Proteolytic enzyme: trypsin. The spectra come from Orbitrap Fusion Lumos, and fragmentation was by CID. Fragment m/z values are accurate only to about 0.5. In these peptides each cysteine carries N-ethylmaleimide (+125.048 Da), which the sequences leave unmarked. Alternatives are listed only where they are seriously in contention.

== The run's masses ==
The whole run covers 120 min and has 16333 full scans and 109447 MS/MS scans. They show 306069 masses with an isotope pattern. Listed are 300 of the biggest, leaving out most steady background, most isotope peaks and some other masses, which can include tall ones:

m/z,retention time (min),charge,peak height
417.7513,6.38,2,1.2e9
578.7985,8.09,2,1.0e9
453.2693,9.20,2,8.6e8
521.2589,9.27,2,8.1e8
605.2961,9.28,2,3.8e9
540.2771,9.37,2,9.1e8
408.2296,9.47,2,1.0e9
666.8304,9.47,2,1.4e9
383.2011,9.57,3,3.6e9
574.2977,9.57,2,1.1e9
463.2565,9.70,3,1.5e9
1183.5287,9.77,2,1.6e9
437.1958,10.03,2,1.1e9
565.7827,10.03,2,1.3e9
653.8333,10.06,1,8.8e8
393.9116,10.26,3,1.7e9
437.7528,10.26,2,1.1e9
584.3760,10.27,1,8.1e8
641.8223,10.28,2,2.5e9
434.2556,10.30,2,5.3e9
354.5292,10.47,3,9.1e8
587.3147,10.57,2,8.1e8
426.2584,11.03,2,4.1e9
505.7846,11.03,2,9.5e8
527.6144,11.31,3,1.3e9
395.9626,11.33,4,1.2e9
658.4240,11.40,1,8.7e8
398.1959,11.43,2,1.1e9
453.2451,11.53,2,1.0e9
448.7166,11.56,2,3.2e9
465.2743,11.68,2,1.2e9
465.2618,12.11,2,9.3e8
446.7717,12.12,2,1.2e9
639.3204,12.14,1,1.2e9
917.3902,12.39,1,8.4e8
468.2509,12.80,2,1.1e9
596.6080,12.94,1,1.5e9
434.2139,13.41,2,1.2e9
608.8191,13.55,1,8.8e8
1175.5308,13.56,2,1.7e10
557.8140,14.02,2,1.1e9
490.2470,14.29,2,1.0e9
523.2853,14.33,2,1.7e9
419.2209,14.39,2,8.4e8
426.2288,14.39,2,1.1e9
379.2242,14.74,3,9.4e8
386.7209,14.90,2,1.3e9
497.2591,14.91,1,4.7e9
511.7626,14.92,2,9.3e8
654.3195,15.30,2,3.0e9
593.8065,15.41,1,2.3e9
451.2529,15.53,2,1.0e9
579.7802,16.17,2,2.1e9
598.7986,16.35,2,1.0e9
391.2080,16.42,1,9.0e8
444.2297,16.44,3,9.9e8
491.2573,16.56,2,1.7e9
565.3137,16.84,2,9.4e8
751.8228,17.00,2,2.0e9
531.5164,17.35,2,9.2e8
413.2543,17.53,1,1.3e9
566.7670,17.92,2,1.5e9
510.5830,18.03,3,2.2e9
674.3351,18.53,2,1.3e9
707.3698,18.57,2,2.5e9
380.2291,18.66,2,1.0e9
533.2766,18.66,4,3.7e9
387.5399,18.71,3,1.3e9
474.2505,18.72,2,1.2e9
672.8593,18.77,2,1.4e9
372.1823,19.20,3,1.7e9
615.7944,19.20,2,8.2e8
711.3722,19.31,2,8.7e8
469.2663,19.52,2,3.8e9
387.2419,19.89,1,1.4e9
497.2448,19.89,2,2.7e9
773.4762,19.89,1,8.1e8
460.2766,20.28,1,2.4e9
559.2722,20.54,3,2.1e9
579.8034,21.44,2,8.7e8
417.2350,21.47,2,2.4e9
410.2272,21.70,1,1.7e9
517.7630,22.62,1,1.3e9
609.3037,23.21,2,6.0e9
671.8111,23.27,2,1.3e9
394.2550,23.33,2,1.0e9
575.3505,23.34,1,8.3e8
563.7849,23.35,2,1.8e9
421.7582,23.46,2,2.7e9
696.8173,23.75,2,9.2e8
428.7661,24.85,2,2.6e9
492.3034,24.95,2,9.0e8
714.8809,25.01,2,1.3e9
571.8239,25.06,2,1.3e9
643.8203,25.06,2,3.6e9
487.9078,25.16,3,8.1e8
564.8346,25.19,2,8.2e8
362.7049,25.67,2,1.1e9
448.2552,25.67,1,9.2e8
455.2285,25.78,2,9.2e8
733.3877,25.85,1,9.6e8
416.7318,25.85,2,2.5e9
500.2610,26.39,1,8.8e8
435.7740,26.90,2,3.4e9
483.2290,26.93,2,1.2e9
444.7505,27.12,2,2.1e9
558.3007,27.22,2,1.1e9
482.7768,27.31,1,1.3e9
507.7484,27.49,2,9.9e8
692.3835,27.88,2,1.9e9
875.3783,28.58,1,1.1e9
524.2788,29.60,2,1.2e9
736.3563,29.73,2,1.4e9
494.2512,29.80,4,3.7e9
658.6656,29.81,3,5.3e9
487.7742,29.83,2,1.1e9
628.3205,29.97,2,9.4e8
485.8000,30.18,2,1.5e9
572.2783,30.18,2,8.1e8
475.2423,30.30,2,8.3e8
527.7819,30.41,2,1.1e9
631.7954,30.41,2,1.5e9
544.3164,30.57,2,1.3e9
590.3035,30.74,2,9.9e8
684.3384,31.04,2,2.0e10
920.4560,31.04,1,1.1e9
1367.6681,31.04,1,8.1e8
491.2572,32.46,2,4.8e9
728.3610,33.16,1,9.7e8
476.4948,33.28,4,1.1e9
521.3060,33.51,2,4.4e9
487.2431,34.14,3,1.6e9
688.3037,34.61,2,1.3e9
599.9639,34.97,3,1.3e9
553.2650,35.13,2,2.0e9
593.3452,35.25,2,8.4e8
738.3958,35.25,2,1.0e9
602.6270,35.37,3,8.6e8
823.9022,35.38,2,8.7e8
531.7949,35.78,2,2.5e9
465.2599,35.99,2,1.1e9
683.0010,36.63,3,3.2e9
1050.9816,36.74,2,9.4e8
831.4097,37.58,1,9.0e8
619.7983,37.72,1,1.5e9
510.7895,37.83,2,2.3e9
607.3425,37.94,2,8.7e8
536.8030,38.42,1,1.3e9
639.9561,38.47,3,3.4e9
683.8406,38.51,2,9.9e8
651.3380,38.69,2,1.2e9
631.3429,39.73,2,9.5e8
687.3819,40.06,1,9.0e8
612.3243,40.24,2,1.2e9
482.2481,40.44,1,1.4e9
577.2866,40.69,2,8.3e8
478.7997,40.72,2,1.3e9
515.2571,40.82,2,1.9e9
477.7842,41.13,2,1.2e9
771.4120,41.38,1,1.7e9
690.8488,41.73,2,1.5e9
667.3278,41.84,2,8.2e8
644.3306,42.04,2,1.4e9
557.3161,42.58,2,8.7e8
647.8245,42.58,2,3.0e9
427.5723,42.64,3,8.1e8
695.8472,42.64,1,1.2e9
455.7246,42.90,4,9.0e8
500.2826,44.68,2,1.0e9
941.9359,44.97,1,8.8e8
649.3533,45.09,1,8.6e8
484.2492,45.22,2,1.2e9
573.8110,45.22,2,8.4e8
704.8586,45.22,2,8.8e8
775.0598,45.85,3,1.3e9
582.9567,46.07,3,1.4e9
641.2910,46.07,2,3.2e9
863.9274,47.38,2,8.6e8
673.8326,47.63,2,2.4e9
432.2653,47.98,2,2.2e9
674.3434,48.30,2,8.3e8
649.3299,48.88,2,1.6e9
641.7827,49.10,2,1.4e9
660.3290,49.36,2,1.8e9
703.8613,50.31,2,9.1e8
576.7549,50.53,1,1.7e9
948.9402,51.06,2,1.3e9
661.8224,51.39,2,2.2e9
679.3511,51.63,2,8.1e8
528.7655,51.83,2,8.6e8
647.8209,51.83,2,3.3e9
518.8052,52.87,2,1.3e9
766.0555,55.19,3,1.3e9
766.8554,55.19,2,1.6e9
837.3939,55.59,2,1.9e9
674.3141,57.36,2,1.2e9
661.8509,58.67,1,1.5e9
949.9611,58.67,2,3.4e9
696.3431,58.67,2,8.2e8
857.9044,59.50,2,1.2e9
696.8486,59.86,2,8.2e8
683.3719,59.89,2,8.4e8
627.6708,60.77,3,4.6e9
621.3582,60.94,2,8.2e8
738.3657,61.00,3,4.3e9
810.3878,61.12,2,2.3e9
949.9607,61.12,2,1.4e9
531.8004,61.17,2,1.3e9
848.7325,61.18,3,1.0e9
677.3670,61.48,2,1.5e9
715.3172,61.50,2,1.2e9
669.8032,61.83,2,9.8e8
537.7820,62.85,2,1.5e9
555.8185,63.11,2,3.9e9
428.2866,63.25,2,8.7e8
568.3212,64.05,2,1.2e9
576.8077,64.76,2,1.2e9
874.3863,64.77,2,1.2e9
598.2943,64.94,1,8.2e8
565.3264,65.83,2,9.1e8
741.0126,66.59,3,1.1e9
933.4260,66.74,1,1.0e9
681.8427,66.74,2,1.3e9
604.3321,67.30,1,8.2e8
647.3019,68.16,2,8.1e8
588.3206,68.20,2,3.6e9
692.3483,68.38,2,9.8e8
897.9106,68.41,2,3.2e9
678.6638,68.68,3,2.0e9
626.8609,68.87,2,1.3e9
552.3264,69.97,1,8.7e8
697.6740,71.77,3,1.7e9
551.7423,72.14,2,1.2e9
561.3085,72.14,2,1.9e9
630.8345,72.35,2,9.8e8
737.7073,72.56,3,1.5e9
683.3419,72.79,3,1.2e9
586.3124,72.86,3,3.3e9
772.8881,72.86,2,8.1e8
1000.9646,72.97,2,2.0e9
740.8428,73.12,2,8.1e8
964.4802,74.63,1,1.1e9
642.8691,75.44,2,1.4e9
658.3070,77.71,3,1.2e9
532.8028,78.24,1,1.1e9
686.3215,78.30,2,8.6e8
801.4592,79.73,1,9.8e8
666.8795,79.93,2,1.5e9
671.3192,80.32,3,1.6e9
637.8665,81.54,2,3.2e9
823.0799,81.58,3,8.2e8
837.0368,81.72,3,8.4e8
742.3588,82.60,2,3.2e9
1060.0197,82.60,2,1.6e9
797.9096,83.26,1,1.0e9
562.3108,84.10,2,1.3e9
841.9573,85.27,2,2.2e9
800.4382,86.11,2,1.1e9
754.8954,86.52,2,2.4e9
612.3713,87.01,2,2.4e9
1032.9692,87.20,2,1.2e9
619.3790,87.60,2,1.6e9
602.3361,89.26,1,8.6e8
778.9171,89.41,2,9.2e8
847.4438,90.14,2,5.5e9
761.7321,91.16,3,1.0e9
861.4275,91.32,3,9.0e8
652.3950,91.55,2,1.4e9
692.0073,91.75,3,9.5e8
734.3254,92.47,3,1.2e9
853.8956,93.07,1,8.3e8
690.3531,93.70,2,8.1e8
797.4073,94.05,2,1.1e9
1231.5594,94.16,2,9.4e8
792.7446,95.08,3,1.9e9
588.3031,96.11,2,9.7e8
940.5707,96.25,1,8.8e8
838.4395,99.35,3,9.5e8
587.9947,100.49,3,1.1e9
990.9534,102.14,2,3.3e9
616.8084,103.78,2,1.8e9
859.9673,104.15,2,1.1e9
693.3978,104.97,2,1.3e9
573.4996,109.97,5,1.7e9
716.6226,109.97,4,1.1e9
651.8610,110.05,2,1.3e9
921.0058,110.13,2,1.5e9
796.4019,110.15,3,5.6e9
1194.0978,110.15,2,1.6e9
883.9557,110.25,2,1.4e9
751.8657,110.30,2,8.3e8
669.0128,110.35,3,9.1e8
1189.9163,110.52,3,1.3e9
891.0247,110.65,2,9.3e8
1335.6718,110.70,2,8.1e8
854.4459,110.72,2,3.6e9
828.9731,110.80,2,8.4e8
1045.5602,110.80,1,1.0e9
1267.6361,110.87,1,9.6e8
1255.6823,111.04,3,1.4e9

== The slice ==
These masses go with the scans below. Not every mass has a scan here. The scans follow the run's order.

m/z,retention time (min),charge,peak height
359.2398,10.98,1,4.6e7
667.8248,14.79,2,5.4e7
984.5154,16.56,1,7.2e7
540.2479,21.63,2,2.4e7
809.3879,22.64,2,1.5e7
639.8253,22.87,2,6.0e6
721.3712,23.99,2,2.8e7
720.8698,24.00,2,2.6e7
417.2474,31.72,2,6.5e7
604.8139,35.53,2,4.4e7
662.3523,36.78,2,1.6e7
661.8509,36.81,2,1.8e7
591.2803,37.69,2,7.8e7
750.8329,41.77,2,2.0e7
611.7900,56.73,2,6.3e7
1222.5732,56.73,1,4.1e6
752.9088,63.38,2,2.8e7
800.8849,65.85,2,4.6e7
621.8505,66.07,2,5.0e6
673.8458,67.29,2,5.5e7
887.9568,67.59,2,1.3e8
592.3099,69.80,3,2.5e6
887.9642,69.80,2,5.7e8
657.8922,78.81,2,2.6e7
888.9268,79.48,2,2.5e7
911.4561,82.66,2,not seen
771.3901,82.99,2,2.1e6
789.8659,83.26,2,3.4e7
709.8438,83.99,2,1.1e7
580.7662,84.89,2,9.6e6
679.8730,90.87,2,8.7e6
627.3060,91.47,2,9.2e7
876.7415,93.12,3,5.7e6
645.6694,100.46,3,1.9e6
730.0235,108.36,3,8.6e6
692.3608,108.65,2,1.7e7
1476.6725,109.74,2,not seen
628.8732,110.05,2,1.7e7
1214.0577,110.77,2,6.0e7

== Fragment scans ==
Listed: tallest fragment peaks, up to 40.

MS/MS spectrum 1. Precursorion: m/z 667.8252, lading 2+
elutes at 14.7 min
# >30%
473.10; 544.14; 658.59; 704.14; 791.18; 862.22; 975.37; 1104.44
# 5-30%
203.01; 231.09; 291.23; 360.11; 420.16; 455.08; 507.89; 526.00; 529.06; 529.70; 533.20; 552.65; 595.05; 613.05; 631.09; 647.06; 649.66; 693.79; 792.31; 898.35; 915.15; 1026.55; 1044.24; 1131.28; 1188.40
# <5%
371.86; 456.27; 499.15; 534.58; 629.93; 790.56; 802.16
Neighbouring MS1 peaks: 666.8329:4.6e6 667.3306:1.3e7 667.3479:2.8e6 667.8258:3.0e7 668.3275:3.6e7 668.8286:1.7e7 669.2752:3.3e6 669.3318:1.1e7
Suggested sequence: TEELASGNIESGK - confident
Ion assignments:
203.01,a2
231.09,b2
291.23,y3
360.11,b3
420.16,y4
455.08,b4-H2O
473.10,b4
526.00,b5-H2O
533.20,y5
544.14,b5
552.65,y11 2+
613.05,b6-H2O
631.09,b6
647.06,y6
658.59,prec-H2O 2+
704.14,y7
791.18,y8
792.31,y8 M+1
802.16,b8
862.22,y9
898.35,b9-NH3
915.15,b9
975.37,y10
1044.24,b10
1104.44,y11
1131.28,b11
1188.40,b12

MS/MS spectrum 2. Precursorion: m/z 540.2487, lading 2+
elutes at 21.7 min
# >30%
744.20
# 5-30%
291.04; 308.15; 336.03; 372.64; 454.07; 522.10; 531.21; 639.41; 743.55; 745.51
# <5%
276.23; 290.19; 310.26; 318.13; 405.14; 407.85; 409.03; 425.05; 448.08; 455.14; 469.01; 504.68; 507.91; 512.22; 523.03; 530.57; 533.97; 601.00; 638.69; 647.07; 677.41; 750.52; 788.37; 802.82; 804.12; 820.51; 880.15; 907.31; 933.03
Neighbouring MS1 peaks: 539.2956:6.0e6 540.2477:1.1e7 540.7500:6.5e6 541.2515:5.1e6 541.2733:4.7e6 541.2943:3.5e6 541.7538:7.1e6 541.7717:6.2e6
Suggested sequence: DGYPELEEK - confident
Ion assignments:
308.15,a3
336.03,b3
372.64,y6 2+
405.14,y3
454.07,y7 2+
531.21,prec-H2O 2+
744.20,y6
804.12,b7

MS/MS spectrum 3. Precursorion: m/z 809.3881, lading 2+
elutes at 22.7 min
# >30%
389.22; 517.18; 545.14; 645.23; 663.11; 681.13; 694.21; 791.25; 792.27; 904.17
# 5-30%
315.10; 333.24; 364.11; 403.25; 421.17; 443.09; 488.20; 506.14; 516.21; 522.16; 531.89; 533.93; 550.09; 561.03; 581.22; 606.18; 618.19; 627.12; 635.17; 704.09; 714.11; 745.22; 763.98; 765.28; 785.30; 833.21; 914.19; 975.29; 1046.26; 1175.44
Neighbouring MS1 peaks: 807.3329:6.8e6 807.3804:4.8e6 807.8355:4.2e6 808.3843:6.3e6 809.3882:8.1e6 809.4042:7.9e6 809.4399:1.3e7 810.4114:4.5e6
Suggested sequence: TELVEAAAENQEASR - confident
Ion assignments:
315.10,y3-H2O
333.24,y3
443.09,b4
488.20,y9 2+
694.21,y13 2+
704.09,y6
714.11,b7
785.30,b8
833.21,y7
904.17,y8
914.19,b9
975.29,y9
1046.26,y10
1175.44,y11

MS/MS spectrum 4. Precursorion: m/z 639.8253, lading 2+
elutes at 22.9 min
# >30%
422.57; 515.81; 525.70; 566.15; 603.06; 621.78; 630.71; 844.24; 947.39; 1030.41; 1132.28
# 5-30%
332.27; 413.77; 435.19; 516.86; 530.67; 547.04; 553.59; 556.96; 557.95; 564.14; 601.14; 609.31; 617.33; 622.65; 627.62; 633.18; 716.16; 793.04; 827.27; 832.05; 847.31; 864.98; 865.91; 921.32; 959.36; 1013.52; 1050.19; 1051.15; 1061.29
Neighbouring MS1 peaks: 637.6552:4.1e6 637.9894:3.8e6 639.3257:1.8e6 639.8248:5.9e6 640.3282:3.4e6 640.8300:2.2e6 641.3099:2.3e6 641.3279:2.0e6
Suggested sequence: FTADQIRDNAK - confident
Ion assignments:
332.27,y3
422.57,y7 2+
435.19,b4
515.81,y9 2+
566.15,y10 2+
603.06,y5
630.71,prec-H2O 2+
716.16,y6
827.27,y7-NH3
844.24,y7
947.39,b8
959.36,y8
1030.41,y9
1061.29,b9
1132.28,b10

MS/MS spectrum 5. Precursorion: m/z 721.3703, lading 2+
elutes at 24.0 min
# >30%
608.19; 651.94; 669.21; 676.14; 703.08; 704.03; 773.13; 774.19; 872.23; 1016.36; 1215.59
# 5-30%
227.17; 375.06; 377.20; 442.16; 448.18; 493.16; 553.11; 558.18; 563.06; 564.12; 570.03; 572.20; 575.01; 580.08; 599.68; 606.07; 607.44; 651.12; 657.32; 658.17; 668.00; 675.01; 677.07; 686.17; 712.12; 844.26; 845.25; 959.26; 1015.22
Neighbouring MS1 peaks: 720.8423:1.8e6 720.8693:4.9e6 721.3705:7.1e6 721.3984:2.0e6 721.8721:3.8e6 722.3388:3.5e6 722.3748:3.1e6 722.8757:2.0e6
Suggested sequence: IIAQGNAPLDDEGK at M+1 - possible; else IIAQGN[Deamidated]APLDDEGK - possible
A deamidated peptide is hard to tell from a heavier isotope of the unmodified one.
Ion assignments for the leading candidate:
227.17,b2
448.18,y4
563.06,y5
572.20,y11 2+
580.08,b6-NH3
608.19,y12 2+
651.12,b7-NH3
658.17,y6-H2O
668.00,b7
676.14,y6
677.07,y6 M+1
773.13,y7
774.19,y7 M+1
844.26,y8
1015.22,y10

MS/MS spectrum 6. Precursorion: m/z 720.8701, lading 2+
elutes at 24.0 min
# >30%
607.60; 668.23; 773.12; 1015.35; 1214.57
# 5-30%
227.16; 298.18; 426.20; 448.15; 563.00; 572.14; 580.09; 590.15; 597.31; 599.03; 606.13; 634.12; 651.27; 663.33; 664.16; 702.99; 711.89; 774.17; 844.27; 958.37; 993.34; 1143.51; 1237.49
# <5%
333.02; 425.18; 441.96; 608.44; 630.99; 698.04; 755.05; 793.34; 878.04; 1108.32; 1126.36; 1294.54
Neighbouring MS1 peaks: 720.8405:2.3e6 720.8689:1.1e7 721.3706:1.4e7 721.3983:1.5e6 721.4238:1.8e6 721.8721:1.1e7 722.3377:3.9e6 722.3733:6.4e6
Suggested sequence: IIAQGNAPLDDEGK - confident
Ion assignments:
227.16,b2
298.18,b3
333.02,y3
426.20,b4
448.15,y4
563.00,y5
572.14,y11 2+
580.09,b6-NH3
597.31,b6
607.60,y12 2+
651.27,b7-NH3
668.23,b7
711.89,prec-H2O 2+
773.12,y7
774.17,y7 M+1
844.27,y8
958.37,y9
993.34,b10
1015.35,y10
1108.32,b11
1126.36,y11-NH3
1143.51,y11
1214.57,y12
1237.49,b12
1294.54,b13

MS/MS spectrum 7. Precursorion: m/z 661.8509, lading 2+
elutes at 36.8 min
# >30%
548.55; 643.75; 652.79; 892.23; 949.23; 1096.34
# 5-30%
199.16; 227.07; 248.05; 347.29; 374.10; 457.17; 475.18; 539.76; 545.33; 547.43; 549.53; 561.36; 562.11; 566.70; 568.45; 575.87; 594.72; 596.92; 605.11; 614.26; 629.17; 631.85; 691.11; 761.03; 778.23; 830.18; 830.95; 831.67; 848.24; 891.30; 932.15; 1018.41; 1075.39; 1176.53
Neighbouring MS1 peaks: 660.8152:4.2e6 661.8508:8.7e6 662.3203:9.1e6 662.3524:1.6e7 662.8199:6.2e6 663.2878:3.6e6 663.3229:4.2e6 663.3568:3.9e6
Suggested sequence: LLFGNSESQVTK - confident
Ion assignments:
227.07,b2
248.05,y2
374.10,b3
457.17,y4-H2O
475.18,y4 or y9 2+
539.76,y10-H2O 2+
548.55,y10 2+
562.11,y5
605.11,y11 2+
614.26,b6-H2O
652.79,prec-H2O 2+
691.11,y6
778.23,y7
830.18,b8-H2O
848.24,b8
892.23,y8
932.15,y9-NH3
949.23,y9
1075.39,b10
1096.34,y10
1176.53,b11

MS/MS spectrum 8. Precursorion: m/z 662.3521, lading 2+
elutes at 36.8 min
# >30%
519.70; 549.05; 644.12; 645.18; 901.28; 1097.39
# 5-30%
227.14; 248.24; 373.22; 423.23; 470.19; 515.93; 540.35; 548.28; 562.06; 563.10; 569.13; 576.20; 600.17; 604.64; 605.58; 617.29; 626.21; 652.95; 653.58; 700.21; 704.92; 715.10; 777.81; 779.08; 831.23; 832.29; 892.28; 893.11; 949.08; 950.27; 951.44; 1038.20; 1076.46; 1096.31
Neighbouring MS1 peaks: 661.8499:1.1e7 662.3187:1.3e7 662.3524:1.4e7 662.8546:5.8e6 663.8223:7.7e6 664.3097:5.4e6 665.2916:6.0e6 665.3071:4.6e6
Suggested sequence: LLFGNSESQVTK at M+1 - probable
Ion assignments:
227.14,b2
248.24,y2
549.05,y10 2+
562.06,y5
652.95,prec-H2O 2+
831.23,b8-NH3
892.28,y8
949.08,y9
1096.31,y10

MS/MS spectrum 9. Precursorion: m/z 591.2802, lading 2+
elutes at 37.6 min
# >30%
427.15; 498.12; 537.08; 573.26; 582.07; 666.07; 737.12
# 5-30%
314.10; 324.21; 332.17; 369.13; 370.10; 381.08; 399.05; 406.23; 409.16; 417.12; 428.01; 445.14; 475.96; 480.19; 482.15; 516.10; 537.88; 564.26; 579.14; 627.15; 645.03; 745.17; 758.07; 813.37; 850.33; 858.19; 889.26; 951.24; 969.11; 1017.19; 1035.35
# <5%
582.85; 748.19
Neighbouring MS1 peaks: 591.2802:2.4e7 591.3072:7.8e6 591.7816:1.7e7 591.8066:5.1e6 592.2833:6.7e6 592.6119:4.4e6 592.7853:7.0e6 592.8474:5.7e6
Suggested sequence: ETTLAEMMQK - confident
Ion assignments:
314.10,b3-H2O
332.17,b3
369.13,y6 2+
406.23,y3
417.12,a4
427.15,b4-H2O
428.01,b4-H2O M+1
445.14,b4
498.12,b5-H2O
516.10,b5
537.08,y4
537.88,y4 M+1
582.07,prec-H2O 2+
627.15,b6-H2O
645.03,b6
666.07,y5
737.12,y6
748.19,a7
758.07,b7-H2O
850.33,y7
889.26,b8-H2O
951.24,y8
1017.19,b9-H2O
1035.35,b9

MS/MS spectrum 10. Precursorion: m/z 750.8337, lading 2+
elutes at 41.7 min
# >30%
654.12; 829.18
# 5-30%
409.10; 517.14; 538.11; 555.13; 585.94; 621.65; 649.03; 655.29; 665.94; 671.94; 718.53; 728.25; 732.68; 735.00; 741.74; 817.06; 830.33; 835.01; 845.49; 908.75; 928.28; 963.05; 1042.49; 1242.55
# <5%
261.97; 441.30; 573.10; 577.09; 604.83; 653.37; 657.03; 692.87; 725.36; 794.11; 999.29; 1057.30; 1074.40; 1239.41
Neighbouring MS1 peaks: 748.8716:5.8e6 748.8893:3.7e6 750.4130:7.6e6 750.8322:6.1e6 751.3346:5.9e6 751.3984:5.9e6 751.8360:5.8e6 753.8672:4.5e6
Suggested sequence: EEAENVYQEFSR - confident
Ion assignments:
261.97,y2
409.10,y3
538.11,y4
555.13,b5-H2O
573.10,b5
621.65,y10 2+
649.03,y5-NH3
654.12,b6-H2O
655.29,b6-H2O M+1
665.94,y5
671.94,b6
741.74,prec-H2O 2+
817.06,b7-H2O
829.18,y6
830.33,y6 M+1
835.01,b7
928.28,y7
963.05,b8
1042.49,y8
1074.40,b9-H2O
1239.41,b10
1242.55,y10

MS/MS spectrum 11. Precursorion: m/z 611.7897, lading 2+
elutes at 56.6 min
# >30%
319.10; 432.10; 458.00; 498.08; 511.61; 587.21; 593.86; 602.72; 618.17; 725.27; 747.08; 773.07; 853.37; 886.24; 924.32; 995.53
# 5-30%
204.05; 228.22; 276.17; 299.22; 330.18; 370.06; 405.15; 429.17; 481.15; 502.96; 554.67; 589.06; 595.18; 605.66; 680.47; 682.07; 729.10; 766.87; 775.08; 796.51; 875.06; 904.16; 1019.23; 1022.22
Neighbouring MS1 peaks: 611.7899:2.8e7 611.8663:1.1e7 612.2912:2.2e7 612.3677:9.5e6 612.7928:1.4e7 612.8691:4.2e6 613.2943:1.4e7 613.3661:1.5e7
Suggested sequence: EAFQEWIDGK - confident
Ion assignments:
204.05,y2
319.10,y3
330.18,b3-H2O
432.10,y4
458.00,b4-H2O
511.61,y8 2+
587.21,b5-H2O
602.72,prec-H2O 2+
618.17,y5
747.08,y6
875.06,y7
886.24,b7-H2O
904.16,b7
1019.23,b8
1022.22,y8

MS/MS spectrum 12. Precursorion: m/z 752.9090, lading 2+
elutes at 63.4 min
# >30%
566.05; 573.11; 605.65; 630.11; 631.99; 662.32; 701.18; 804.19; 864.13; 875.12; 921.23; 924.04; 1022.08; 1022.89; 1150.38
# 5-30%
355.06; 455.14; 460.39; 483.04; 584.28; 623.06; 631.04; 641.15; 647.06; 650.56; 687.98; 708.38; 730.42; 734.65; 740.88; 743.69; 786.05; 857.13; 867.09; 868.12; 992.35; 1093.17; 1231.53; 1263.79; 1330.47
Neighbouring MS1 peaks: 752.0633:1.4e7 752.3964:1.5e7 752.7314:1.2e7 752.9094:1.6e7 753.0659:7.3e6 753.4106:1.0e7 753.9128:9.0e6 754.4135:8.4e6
Suggested sequence: AGIIGATGYAGGELVR - confident
Ion assignments:
355.06,b4
455.14,a6
483.04,b6
566.05,b7-H2O
573.11,y5
584.28,b7
623.06,b8-H2O or y13-H2O 2+
630.11,y6
631.04,y6 M+1
631.99,y13 2+
641.15,b8
701.18,y7
708.38,y15-H2O 2+
743.69,prec-H2O 2+
804.19,b9
864.13,y8
875.12,b10
921.23,y9
1150.38,y12
1231.53,b14
1330.47,b15

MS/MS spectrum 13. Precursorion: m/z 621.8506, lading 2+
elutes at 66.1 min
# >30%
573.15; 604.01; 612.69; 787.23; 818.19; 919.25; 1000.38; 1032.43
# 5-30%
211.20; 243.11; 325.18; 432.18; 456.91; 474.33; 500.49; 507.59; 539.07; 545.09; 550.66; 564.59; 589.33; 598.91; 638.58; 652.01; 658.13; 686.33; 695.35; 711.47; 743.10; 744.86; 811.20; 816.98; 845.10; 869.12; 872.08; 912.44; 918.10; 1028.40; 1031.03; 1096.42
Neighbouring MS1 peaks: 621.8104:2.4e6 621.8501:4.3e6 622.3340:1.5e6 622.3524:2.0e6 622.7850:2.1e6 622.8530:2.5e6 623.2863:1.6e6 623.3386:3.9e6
Suggested sequence: LEGGVEIIDAVK - confident
Ion assignments:
243.11,b2
432.18,y4
545.09,y5
612.69,prec-H2O 2+
658.13,y6
787.23,y7
811.20,b8
1000.38,y10
1096.42,b11

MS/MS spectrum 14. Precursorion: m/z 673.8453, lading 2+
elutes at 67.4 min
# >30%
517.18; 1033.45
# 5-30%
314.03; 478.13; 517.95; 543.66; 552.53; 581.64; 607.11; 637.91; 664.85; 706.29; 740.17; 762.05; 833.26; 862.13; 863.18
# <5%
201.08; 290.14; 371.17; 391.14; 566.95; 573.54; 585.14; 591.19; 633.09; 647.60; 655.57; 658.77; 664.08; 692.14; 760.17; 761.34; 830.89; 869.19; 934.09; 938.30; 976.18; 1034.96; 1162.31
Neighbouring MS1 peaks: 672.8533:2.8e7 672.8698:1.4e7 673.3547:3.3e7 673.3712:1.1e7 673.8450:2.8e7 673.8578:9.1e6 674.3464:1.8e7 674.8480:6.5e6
Suggested sequence: EAIPDETLSPFK - probable
Ion assignments:
201.08,b2
314.03,b3
391.14,y3
478.13,y4
517.18,y9 2+
591.19,y5
664.85,prec-H2O 2+
869.19,b8
938.30,b9-H2O
1033.45,y9

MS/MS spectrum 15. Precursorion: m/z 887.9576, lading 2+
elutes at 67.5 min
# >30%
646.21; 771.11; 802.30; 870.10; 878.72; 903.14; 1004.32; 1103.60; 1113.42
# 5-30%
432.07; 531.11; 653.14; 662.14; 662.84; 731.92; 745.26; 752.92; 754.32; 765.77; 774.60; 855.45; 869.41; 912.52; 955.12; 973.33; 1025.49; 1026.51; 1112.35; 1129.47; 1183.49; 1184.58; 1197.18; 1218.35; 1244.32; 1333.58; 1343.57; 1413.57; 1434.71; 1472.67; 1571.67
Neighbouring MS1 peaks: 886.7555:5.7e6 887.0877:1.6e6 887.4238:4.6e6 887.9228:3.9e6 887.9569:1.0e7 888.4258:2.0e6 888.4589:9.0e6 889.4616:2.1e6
Suggested sequence: LINTDDVTTGVDVEVGK - confident
Ion assignments:
432.07,y4
531.11,y5
646.21,y6
745.26,y7
754.32,b7-NH3
765.77,y15-H2O 2+
771.11,b7
802.30,y8
878.72,prec-H2O 2+
973.33,b9
1004.32,y10
1103.60,y11
1112.35,b11-NH3
1129.47,b11
1218.35,y12
1333.58,y13
1343.57,b13
1434.71,y14
1472.67,b14
1571.67,b15

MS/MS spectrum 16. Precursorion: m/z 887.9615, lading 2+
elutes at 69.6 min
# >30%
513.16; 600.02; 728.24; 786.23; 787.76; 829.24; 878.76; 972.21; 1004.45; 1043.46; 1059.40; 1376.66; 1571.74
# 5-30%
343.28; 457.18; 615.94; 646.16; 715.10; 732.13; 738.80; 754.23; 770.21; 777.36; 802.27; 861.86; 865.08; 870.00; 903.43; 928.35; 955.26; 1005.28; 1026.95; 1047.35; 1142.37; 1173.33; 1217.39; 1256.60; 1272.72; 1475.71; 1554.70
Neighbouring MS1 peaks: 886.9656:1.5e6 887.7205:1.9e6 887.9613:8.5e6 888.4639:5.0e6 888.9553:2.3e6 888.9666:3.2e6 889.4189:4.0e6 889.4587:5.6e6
The same precursor as scan 15, but 2 min later. Recurring here: scan 15's b15, y6, y8 and y10.
Suggested sequence: LINTDDVTTGVDVEVGK - probable
Ion assignments:
646.16,y6
754.23,b7-NH3
802.27,y8
878.76,prec-H2O 2+
903.43,y9
1004.45,y10
1005.28,y10 M+1
1554.70,b15-NH3
1571.74,b15

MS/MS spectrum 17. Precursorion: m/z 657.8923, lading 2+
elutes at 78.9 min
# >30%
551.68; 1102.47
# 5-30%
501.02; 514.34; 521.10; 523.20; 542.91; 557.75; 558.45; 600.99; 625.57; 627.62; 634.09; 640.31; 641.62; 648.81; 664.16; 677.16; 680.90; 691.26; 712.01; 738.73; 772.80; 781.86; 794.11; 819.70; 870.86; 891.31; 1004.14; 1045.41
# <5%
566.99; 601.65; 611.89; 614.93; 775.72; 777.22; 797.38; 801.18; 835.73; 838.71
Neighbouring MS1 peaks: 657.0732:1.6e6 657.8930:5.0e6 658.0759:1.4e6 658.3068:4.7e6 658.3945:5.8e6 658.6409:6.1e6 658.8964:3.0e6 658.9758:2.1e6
Suggested sequence: IVGPGNIYVALAK - confident
Ion assignments:
501.02,y5
521.10,b6-NH3
523.20,y10 2+
551.68,y11 2+
600.99,y12 2+
634.09,b7-NH3
648.81,prec-H2O 2+
664.16,y6
777.22,y7
797.38,b8-NH3
891.31,y8
1045.41,y10
1102.47,y11

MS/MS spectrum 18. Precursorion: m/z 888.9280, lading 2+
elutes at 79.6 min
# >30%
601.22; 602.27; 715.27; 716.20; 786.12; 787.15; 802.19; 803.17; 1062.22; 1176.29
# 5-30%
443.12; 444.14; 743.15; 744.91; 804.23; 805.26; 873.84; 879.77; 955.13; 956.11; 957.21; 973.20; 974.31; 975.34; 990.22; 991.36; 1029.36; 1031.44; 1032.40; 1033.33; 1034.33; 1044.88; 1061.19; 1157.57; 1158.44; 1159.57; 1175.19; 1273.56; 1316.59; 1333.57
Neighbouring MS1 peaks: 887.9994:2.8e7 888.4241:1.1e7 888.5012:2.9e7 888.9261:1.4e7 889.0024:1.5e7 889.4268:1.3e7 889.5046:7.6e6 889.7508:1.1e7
Suggested sequence: FENLDEELANPTDLR at M+1 - likely
Ion assignments:
601.22,y5
602.27,y5 M+1
715.27,y6
786.12,y7
973.20,b8-NH3
990.22,b8
1157.57,y10

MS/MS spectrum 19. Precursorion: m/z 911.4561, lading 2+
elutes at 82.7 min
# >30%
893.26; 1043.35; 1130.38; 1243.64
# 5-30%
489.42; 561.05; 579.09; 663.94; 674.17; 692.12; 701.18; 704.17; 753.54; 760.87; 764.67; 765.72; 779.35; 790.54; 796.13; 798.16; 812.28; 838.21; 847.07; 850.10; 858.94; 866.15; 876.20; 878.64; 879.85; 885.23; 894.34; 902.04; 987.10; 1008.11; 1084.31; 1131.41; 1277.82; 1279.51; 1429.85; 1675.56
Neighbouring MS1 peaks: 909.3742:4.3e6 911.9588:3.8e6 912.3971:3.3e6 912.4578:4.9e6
Suggested sequence: GAYTGEISPNMLVDAGVK - confident
Ion assignments:
561.05,b6-H2O
579.09,b6
674.17,b7-H2O
692.12,b7
701.18,y7
765.72,y15 2+
779.35,b8
847.07,y16 2+
876.20,b9
1043.35,y10
1130.38,y11
1131.41,y11 M+1
1243.64,y12
1429.85,y14
1675.56,b17

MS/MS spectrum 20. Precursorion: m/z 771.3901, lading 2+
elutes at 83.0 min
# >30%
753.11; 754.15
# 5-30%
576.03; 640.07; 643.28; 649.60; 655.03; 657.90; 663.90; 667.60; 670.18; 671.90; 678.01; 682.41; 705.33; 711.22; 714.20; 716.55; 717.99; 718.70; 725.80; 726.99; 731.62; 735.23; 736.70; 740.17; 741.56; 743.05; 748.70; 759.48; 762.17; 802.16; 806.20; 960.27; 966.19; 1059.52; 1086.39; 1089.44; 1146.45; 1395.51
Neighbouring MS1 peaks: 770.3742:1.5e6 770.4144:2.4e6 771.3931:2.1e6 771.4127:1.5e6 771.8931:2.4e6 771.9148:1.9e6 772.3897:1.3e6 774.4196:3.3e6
Suggested sequence: NEVIHFLLSNCK - probable
Ion assignments:
576.03,y4 or b5-NH3
649.60,y10 2+
714.20,y11 2+
740.17,b6
762.17,prec-H2O 2+
802.16,y6
966.19,b8
1086.39,y8
1395.51,b11

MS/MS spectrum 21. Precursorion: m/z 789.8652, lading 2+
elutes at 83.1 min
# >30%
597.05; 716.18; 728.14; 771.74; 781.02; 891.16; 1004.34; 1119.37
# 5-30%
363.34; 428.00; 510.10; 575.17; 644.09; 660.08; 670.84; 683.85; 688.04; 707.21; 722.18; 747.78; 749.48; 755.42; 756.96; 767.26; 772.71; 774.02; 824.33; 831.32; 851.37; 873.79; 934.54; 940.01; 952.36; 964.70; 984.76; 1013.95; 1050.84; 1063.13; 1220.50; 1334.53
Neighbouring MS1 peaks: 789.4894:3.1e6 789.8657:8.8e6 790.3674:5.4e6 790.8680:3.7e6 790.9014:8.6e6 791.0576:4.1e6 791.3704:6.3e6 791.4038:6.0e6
Suggested sequence: FPNTDIYMSFTSR - confident
Ion assignments:
510.10,y4
575.17,b5
597.05,y5
660.08,a6
688.04,b6
707.21,y12-H2O 2+
716.18,y12 2+
728.14,y6
781.02,prec-H2O 2+
851.37,b7
891.16,y7
1004.34,y8
1119.37,y9
1220.50,y10
1334.53,y11

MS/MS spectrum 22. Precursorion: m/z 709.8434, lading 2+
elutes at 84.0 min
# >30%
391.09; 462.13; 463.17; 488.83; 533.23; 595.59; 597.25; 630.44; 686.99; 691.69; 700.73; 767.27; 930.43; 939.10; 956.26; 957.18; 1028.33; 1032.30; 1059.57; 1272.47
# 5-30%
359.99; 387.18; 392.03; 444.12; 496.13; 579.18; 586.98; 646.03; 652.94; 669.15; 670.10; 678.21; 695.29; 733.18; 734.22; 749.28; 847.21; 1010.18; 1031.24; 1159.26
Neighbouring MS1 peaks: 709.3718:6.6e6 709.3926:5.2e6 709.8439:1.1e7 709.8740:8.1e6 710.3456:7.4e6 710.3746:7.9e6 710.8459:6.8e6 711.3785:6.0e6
Suggested sequence: CMEYGLTHVLK - confident
Ion assignments:
359.99,b2
488.83,b3
496.13,y4
579.18,y5-H2O
586.98,y10-H2O 2+
595.59,y10 2+
597.25,y5
700.73,prec-H2O 2+
749.28,y7-H2O
767.27,y7
930.43,y8
1059.57,y9
1159.26,b9
1272.47,b10

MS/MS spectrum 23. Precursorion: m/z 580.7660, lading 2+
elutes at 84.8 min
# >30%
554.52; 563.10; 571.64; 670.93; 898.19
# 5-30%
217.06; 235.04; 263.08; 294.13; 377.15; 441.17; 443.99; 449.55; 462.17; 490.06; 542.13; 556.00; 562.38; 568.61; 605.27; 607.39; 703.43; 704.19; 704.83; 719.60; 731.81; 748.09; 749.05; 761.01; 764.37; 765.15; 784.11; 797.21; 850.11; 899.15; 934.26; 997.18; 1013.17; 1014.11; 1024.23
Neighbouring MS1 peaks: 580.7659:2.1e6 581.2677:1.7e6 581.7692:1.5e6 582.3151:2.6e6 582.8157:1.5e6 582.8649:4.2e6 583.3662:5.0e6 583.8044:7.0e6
Suggested sequence: FDNLDDFFK - confident
Ion assignments:
235.04,a2
263.08,b2
294.13,y2
377.15,b3
441.17,y3
449.55,y7 2+
490.06,b4
556.00,y4
571.64,prec-H2O 2+
670.93,y5
784.11,y6
850.11,b7-NH3
898.19,y7
899.15,y7 M+1
997.18,b8-NH3
1013.17,y8

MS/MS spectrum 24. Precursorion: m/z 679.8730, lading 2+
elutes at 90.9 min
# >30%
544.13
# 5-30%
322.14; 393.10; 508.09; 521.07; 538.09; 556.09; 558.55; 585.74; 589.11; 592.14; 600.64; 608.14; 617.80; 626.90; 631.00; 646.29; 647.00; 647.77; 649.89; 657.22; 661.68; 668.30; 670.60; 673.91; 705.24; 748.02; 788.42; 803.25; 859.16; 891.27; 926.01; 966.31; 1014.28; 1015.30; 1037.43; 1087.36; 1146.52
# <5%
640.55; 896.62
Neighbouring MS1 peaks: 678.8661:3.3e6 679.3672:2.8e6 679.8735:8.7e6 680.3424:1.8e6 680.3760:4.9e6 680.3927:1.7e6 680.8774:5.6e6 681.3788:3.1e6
Suggested sequence: ASLPVGELAQAFR - confident
Ion assignments:
322.14,y2
393.10,y3
521.07,y4
544.13,y10 2+
592.14,y5
600.64,y11 2+
670.60,prec-H2O 2+
705.24,y6
891.27,y8
966.31,b10
1037.43,b11
1087.36,y10

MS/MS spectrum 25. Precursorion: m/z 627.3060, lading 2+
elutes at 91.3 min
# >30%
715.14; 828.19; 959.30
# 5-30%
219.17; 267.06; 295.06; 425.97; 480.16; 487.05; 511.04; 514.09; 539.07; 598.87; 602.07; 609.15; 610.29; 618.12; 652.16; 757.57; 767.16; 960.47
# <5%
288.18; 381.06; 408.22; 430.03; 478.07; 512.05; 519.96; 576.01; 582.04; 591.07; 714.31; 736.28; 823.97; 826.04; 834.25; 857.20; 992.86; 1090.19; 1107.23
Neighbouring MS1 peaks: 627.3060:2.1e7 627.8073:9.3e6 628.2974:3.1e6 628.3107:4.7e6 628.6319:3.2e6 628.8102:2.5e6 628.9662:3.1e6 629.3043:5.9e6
Suggested sequence: YMMILDGPWK - confident
Ion assignments:
267.06,a2
295.06,b2
425.97,b3
430.03,y3
480.16,y8 2+
487.05,y4
511.04,a4
539.07,b4
602.07,y5
618.12,prec-H2O 2+
652.16,b5
715.14,y6
767.16,b6
828.19,y7
959.30,y8
960.47,y8 M+1
1107.23,b9

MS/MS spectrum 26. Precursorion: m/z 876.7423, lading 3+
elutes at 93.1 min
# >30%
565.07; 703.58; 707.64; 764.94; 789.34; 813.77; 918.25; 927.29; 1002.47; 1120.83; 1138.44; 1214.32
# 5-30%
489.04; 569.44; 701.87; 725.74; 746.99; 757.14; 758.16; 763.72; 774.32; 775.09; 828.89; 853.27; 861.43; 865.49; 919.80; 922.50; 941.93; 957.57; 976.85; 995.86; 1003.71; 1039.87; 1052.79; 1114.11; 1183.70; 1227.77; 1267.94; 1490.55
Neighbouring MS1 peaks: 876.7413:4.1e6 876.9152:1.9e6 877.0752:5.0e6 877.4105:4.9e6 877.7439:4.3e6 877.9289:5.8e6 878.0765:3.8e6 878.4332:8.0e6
Suggested sequence: [Gln->pyro-Glu]-QLIDANHLNPDFEGYESHYNLR - confident
Ion assignments:
565.07,y4
707.64,y11 2+
757.14,b7-H2O
758.16,b7-NH3
774.32,b14 2+
775.09,b7
789.34,y6
813.77,y13 2+
918.25,y7
927.29,y15 2+
995.86,y16 2+
1002.47,b9
1052.79,y17 2+
1114.11,b19 2+
1138.44,y9
1214.32,b11
1227.77,b21 2+
1490.55,b13

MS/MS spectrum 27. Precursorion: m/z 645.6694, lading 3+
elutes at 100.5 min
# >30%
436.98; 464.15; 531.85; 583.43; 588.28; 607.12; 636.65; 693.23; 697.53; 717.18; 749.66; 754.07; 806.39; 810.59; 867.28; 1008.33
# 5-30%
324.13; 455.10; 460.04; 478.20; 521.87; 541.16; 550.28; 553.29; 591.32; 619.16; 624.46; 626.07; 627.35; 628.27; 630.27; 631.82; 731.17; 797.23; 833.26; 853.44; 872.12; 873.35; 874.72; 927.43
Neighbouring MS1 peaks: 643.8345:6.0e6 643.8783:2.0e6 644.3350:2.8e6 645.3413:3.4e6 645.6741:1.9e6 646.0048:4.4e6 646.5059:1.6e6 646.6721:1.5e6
Suggested sequence: DAHIITLEDPLEYLHR - confident
Ion assignments:
324.13,b3
436.98,b4
464.15,y7 2+
521.87,y8 2+
550.28,b5
553.29,b10 2+
588.28,y4
693.23,y11 2+
717.18,y5
749.66,y12 2+
806.39,y13 2+
872.12,b15-H2O 2+
874.72,y14 2+
927.43,y7
1008.33,b9

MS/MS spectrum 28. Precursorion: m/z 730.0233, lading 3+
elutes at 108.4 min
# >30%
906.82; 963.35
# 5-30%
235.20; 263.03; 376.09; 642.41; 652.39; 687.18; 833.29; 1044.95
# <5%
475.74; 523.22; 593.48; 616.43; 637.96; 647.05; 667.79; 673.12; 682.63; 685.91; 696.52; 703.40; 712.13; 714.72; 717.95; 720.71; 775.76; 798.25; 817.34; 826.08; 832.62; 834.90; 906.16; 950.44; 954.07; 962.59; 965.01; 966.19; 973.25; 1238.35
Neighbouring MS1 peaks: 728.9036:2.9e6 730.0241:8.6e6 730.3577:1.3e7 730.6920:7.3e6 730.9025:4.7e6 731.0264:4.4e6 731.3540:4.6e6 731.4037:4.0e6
Suggested sequence: VYLFDDMRPTPEMSFAIR - confident
Ion assignments:
235.20,a2
263.03,b2
376.09,b3
475.74,y8 2+
523.22,b4
593.48,y5
642.41,y16 3+
775.76,y13 2+
798.25,b13 2+
906.82,y15 2+
950.44,y8
963.35,y16 2+
1044.95,y17 2+
1238.35,b10

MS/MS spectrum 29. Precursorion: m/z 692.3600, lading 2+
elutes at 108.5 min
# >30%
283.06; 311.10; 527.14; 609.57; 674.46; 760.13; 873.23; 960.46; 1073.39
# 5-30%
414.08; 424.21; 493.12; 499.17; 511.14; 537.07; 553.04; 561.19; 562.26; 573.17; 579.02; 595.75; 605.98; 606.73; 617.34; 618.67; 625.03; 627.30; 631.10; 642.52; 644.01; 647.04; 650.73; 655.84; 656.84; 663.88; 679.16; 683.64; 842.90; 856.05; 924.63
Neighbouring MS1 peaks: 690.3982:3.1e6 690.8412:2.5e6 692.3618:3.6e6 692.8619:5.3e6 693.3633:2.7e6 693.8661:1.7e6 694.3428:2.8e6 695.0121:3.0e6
Suggested sequence: FYISLEDDLLR - confident
Ion assignments:
283.06,a2
311.10,b2
424.21,b3
493.12,b4-H2O
499.17,y4-NH3
511.14,b4
537.07,y9 2+
618.67,y10 2+
631.10,y5
760.13,y6
873.23,y7
960.46,y8
1073.39,y9

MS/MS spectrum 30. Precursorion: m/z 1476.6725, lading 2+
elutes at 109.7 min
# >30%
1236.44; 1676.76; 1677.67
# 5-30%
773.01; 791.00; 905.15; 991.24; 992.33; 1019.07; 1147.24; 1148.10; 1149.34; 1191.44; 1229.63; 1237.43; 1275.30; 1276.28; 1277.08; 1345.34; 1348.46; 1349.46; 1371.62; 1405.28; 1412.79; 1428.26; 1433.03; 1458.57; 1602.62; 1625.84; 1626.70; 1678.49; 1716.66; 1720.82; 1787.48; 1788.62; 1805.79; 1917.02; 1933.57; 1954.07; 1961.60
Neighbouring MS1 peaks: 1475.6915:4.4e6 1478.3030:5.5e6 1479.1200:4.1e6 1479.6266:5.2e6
Suggested sequence: NDMEAVIDMQQPTEISSASISTCVEK at M+1 - probable
Ion assignments:
773.01,b7
791.00,y6
991.24,y8
992.33,y8 M+1
1019.07,b9
1147.24,b10
1149.34,y10
1236.44,y11
1237.43,y11 M+1
1275.30,b11
1276.28,b11 M+1
1349.46,y12
1602.62,b14
1676.76,y15

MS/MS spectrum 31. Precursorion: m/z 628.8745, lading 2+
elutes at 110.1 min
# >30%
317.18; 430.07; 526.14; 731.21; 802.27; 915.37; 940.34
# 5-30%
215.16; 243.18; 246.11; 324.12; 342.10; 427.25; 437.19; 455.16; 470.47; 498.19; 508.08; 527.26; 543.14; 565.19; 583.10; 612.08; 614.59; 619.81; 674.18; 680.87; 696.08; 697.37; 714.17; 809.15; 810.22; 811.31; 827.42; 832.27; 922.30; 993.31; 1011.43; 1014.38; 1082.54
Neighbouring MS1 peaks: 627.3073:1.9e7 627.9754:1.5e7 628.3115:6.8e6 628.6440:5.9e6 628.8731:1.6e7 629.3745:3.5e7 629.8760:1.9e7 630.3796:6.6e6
Suggested sequence: ELVLAGMLLAAR - confident
Ion assignments:
215.16,a2
243.18,b2
246.11,y2
317.18,y3
324.12,b3-H2O
342.10,b3
427.25,a4
430.07,y4
437.19,b4-H2O
455.16,b4
498.19,a5
508.08,b5-H2O
526.14,b5
527.26,b5 M+1
543.14,y5
565.19,b6-H2O
583.10,b6
619.81,prec-H2O 2+
674.18,y6
696.08,b7-H2O
731.21,y7
802.27,y8
809.15,b8-H2O
810.22,b8-H2O M+1
827.42,b8
915.37,y9
922.30,b9-H2O
940.34,b9
993.31,b10-H2O
1011.43,b10
1014.38,y10
1082.54,b11

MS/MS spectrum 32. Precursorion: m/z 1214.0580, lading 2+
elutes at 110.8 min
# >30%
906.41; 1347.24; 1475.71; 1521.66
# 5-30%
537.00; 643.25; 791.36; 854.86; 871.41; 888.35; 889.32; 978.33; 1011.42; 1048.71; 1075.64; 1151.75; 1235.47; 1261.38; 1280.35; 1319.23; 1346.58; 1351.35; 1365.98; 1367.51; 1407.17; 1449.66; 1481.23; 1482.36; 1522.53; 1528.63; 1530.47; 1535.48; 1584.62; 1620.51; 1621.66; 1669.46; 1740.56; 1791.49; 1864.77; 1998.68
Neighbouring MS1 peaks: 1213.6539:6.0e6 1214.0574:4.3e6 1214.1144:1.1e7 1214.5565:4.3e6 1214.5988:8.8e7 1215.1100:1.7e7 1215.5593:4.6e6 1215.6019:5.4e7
Suggested sequence: TDILDEAGYTIDDLTDIDWDK - probable
Ion assignments:
791.36,y6
978.33,b9
1235.47,y10
1449.66,y12
1535.48,b14
1669.46,y14
1740.56,y15
1864.77,b17

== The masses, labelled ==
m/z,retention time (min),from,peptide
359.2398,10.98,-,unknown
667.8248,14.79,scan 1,TEELASGNIESGK
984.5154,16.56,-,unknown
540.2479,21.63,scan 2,DGYPELEEK
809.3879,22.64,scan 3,TELVEAAAENQEASR
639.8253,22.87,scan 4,FTADQIRDNAK
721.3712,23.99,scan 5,IIAQGNAPLDDEGK at M+1 (uncertain)
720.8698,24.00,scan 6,IIAQGNAPLDDEGK
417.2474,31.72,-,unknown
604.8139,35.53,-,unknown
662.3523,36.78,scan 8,LLFGNSESQVTK at M+1
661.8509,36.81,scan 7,LLFGNSESQVTK
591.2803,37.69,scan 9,ETTLAEMMQK
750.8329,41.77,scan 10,EEAENVYQEFSR
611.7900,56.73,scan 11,EAFQEWIDGK
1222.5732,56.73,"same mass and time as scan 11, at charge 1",EAFQEWIDGK
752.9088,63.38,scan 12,AGIIGATGYAGGELVR
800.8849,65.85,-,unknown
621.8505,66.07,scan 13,LEGGVEIIDAVK
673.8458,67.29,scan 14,EAIPDETLSPFK
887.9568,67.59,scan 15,LINTDDVTTGVDVEVGK
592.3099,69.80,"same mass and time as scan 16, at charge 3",LINTDDVTTGVDVEVGK
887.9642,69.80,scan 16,LINTDDVTTGVDVEVGK
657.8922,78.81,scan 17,IVGPGNIYVALAK
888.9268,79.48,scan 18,FENLDEELANPTDLR at M+1 (uncertain)
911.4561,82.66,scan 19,GAYTGEISPNMLVDAGVK
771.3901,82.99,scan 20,NEVIHFLLSNCK
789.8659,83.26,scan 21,FPNTDIYMSFTSR
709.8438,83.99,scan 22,CMEYGLTHVLK
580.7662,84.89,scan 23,FDNLDDFFK
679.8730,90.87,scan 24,ASLPVGELAQAFR
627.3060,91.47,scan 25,YMMILDGPWK
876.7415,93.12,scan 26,[Gln->pyro-Glu]-QLIDANHLNPDFEGYESHYNLR
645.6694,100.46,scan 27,DAHIITLEDPLEYLHR
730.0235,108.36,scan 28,VYLFDDMRPTPEMSFAIR
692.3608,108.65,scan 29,FYISLEDDLLR
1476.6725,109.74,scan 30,NDMEAVIDMQQPTEISSASISTCVEK at M+1
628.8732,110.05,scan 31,ELVLAGMLLAAR
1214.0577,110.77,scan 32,TDILDEAGYTIDDLTDIDWDK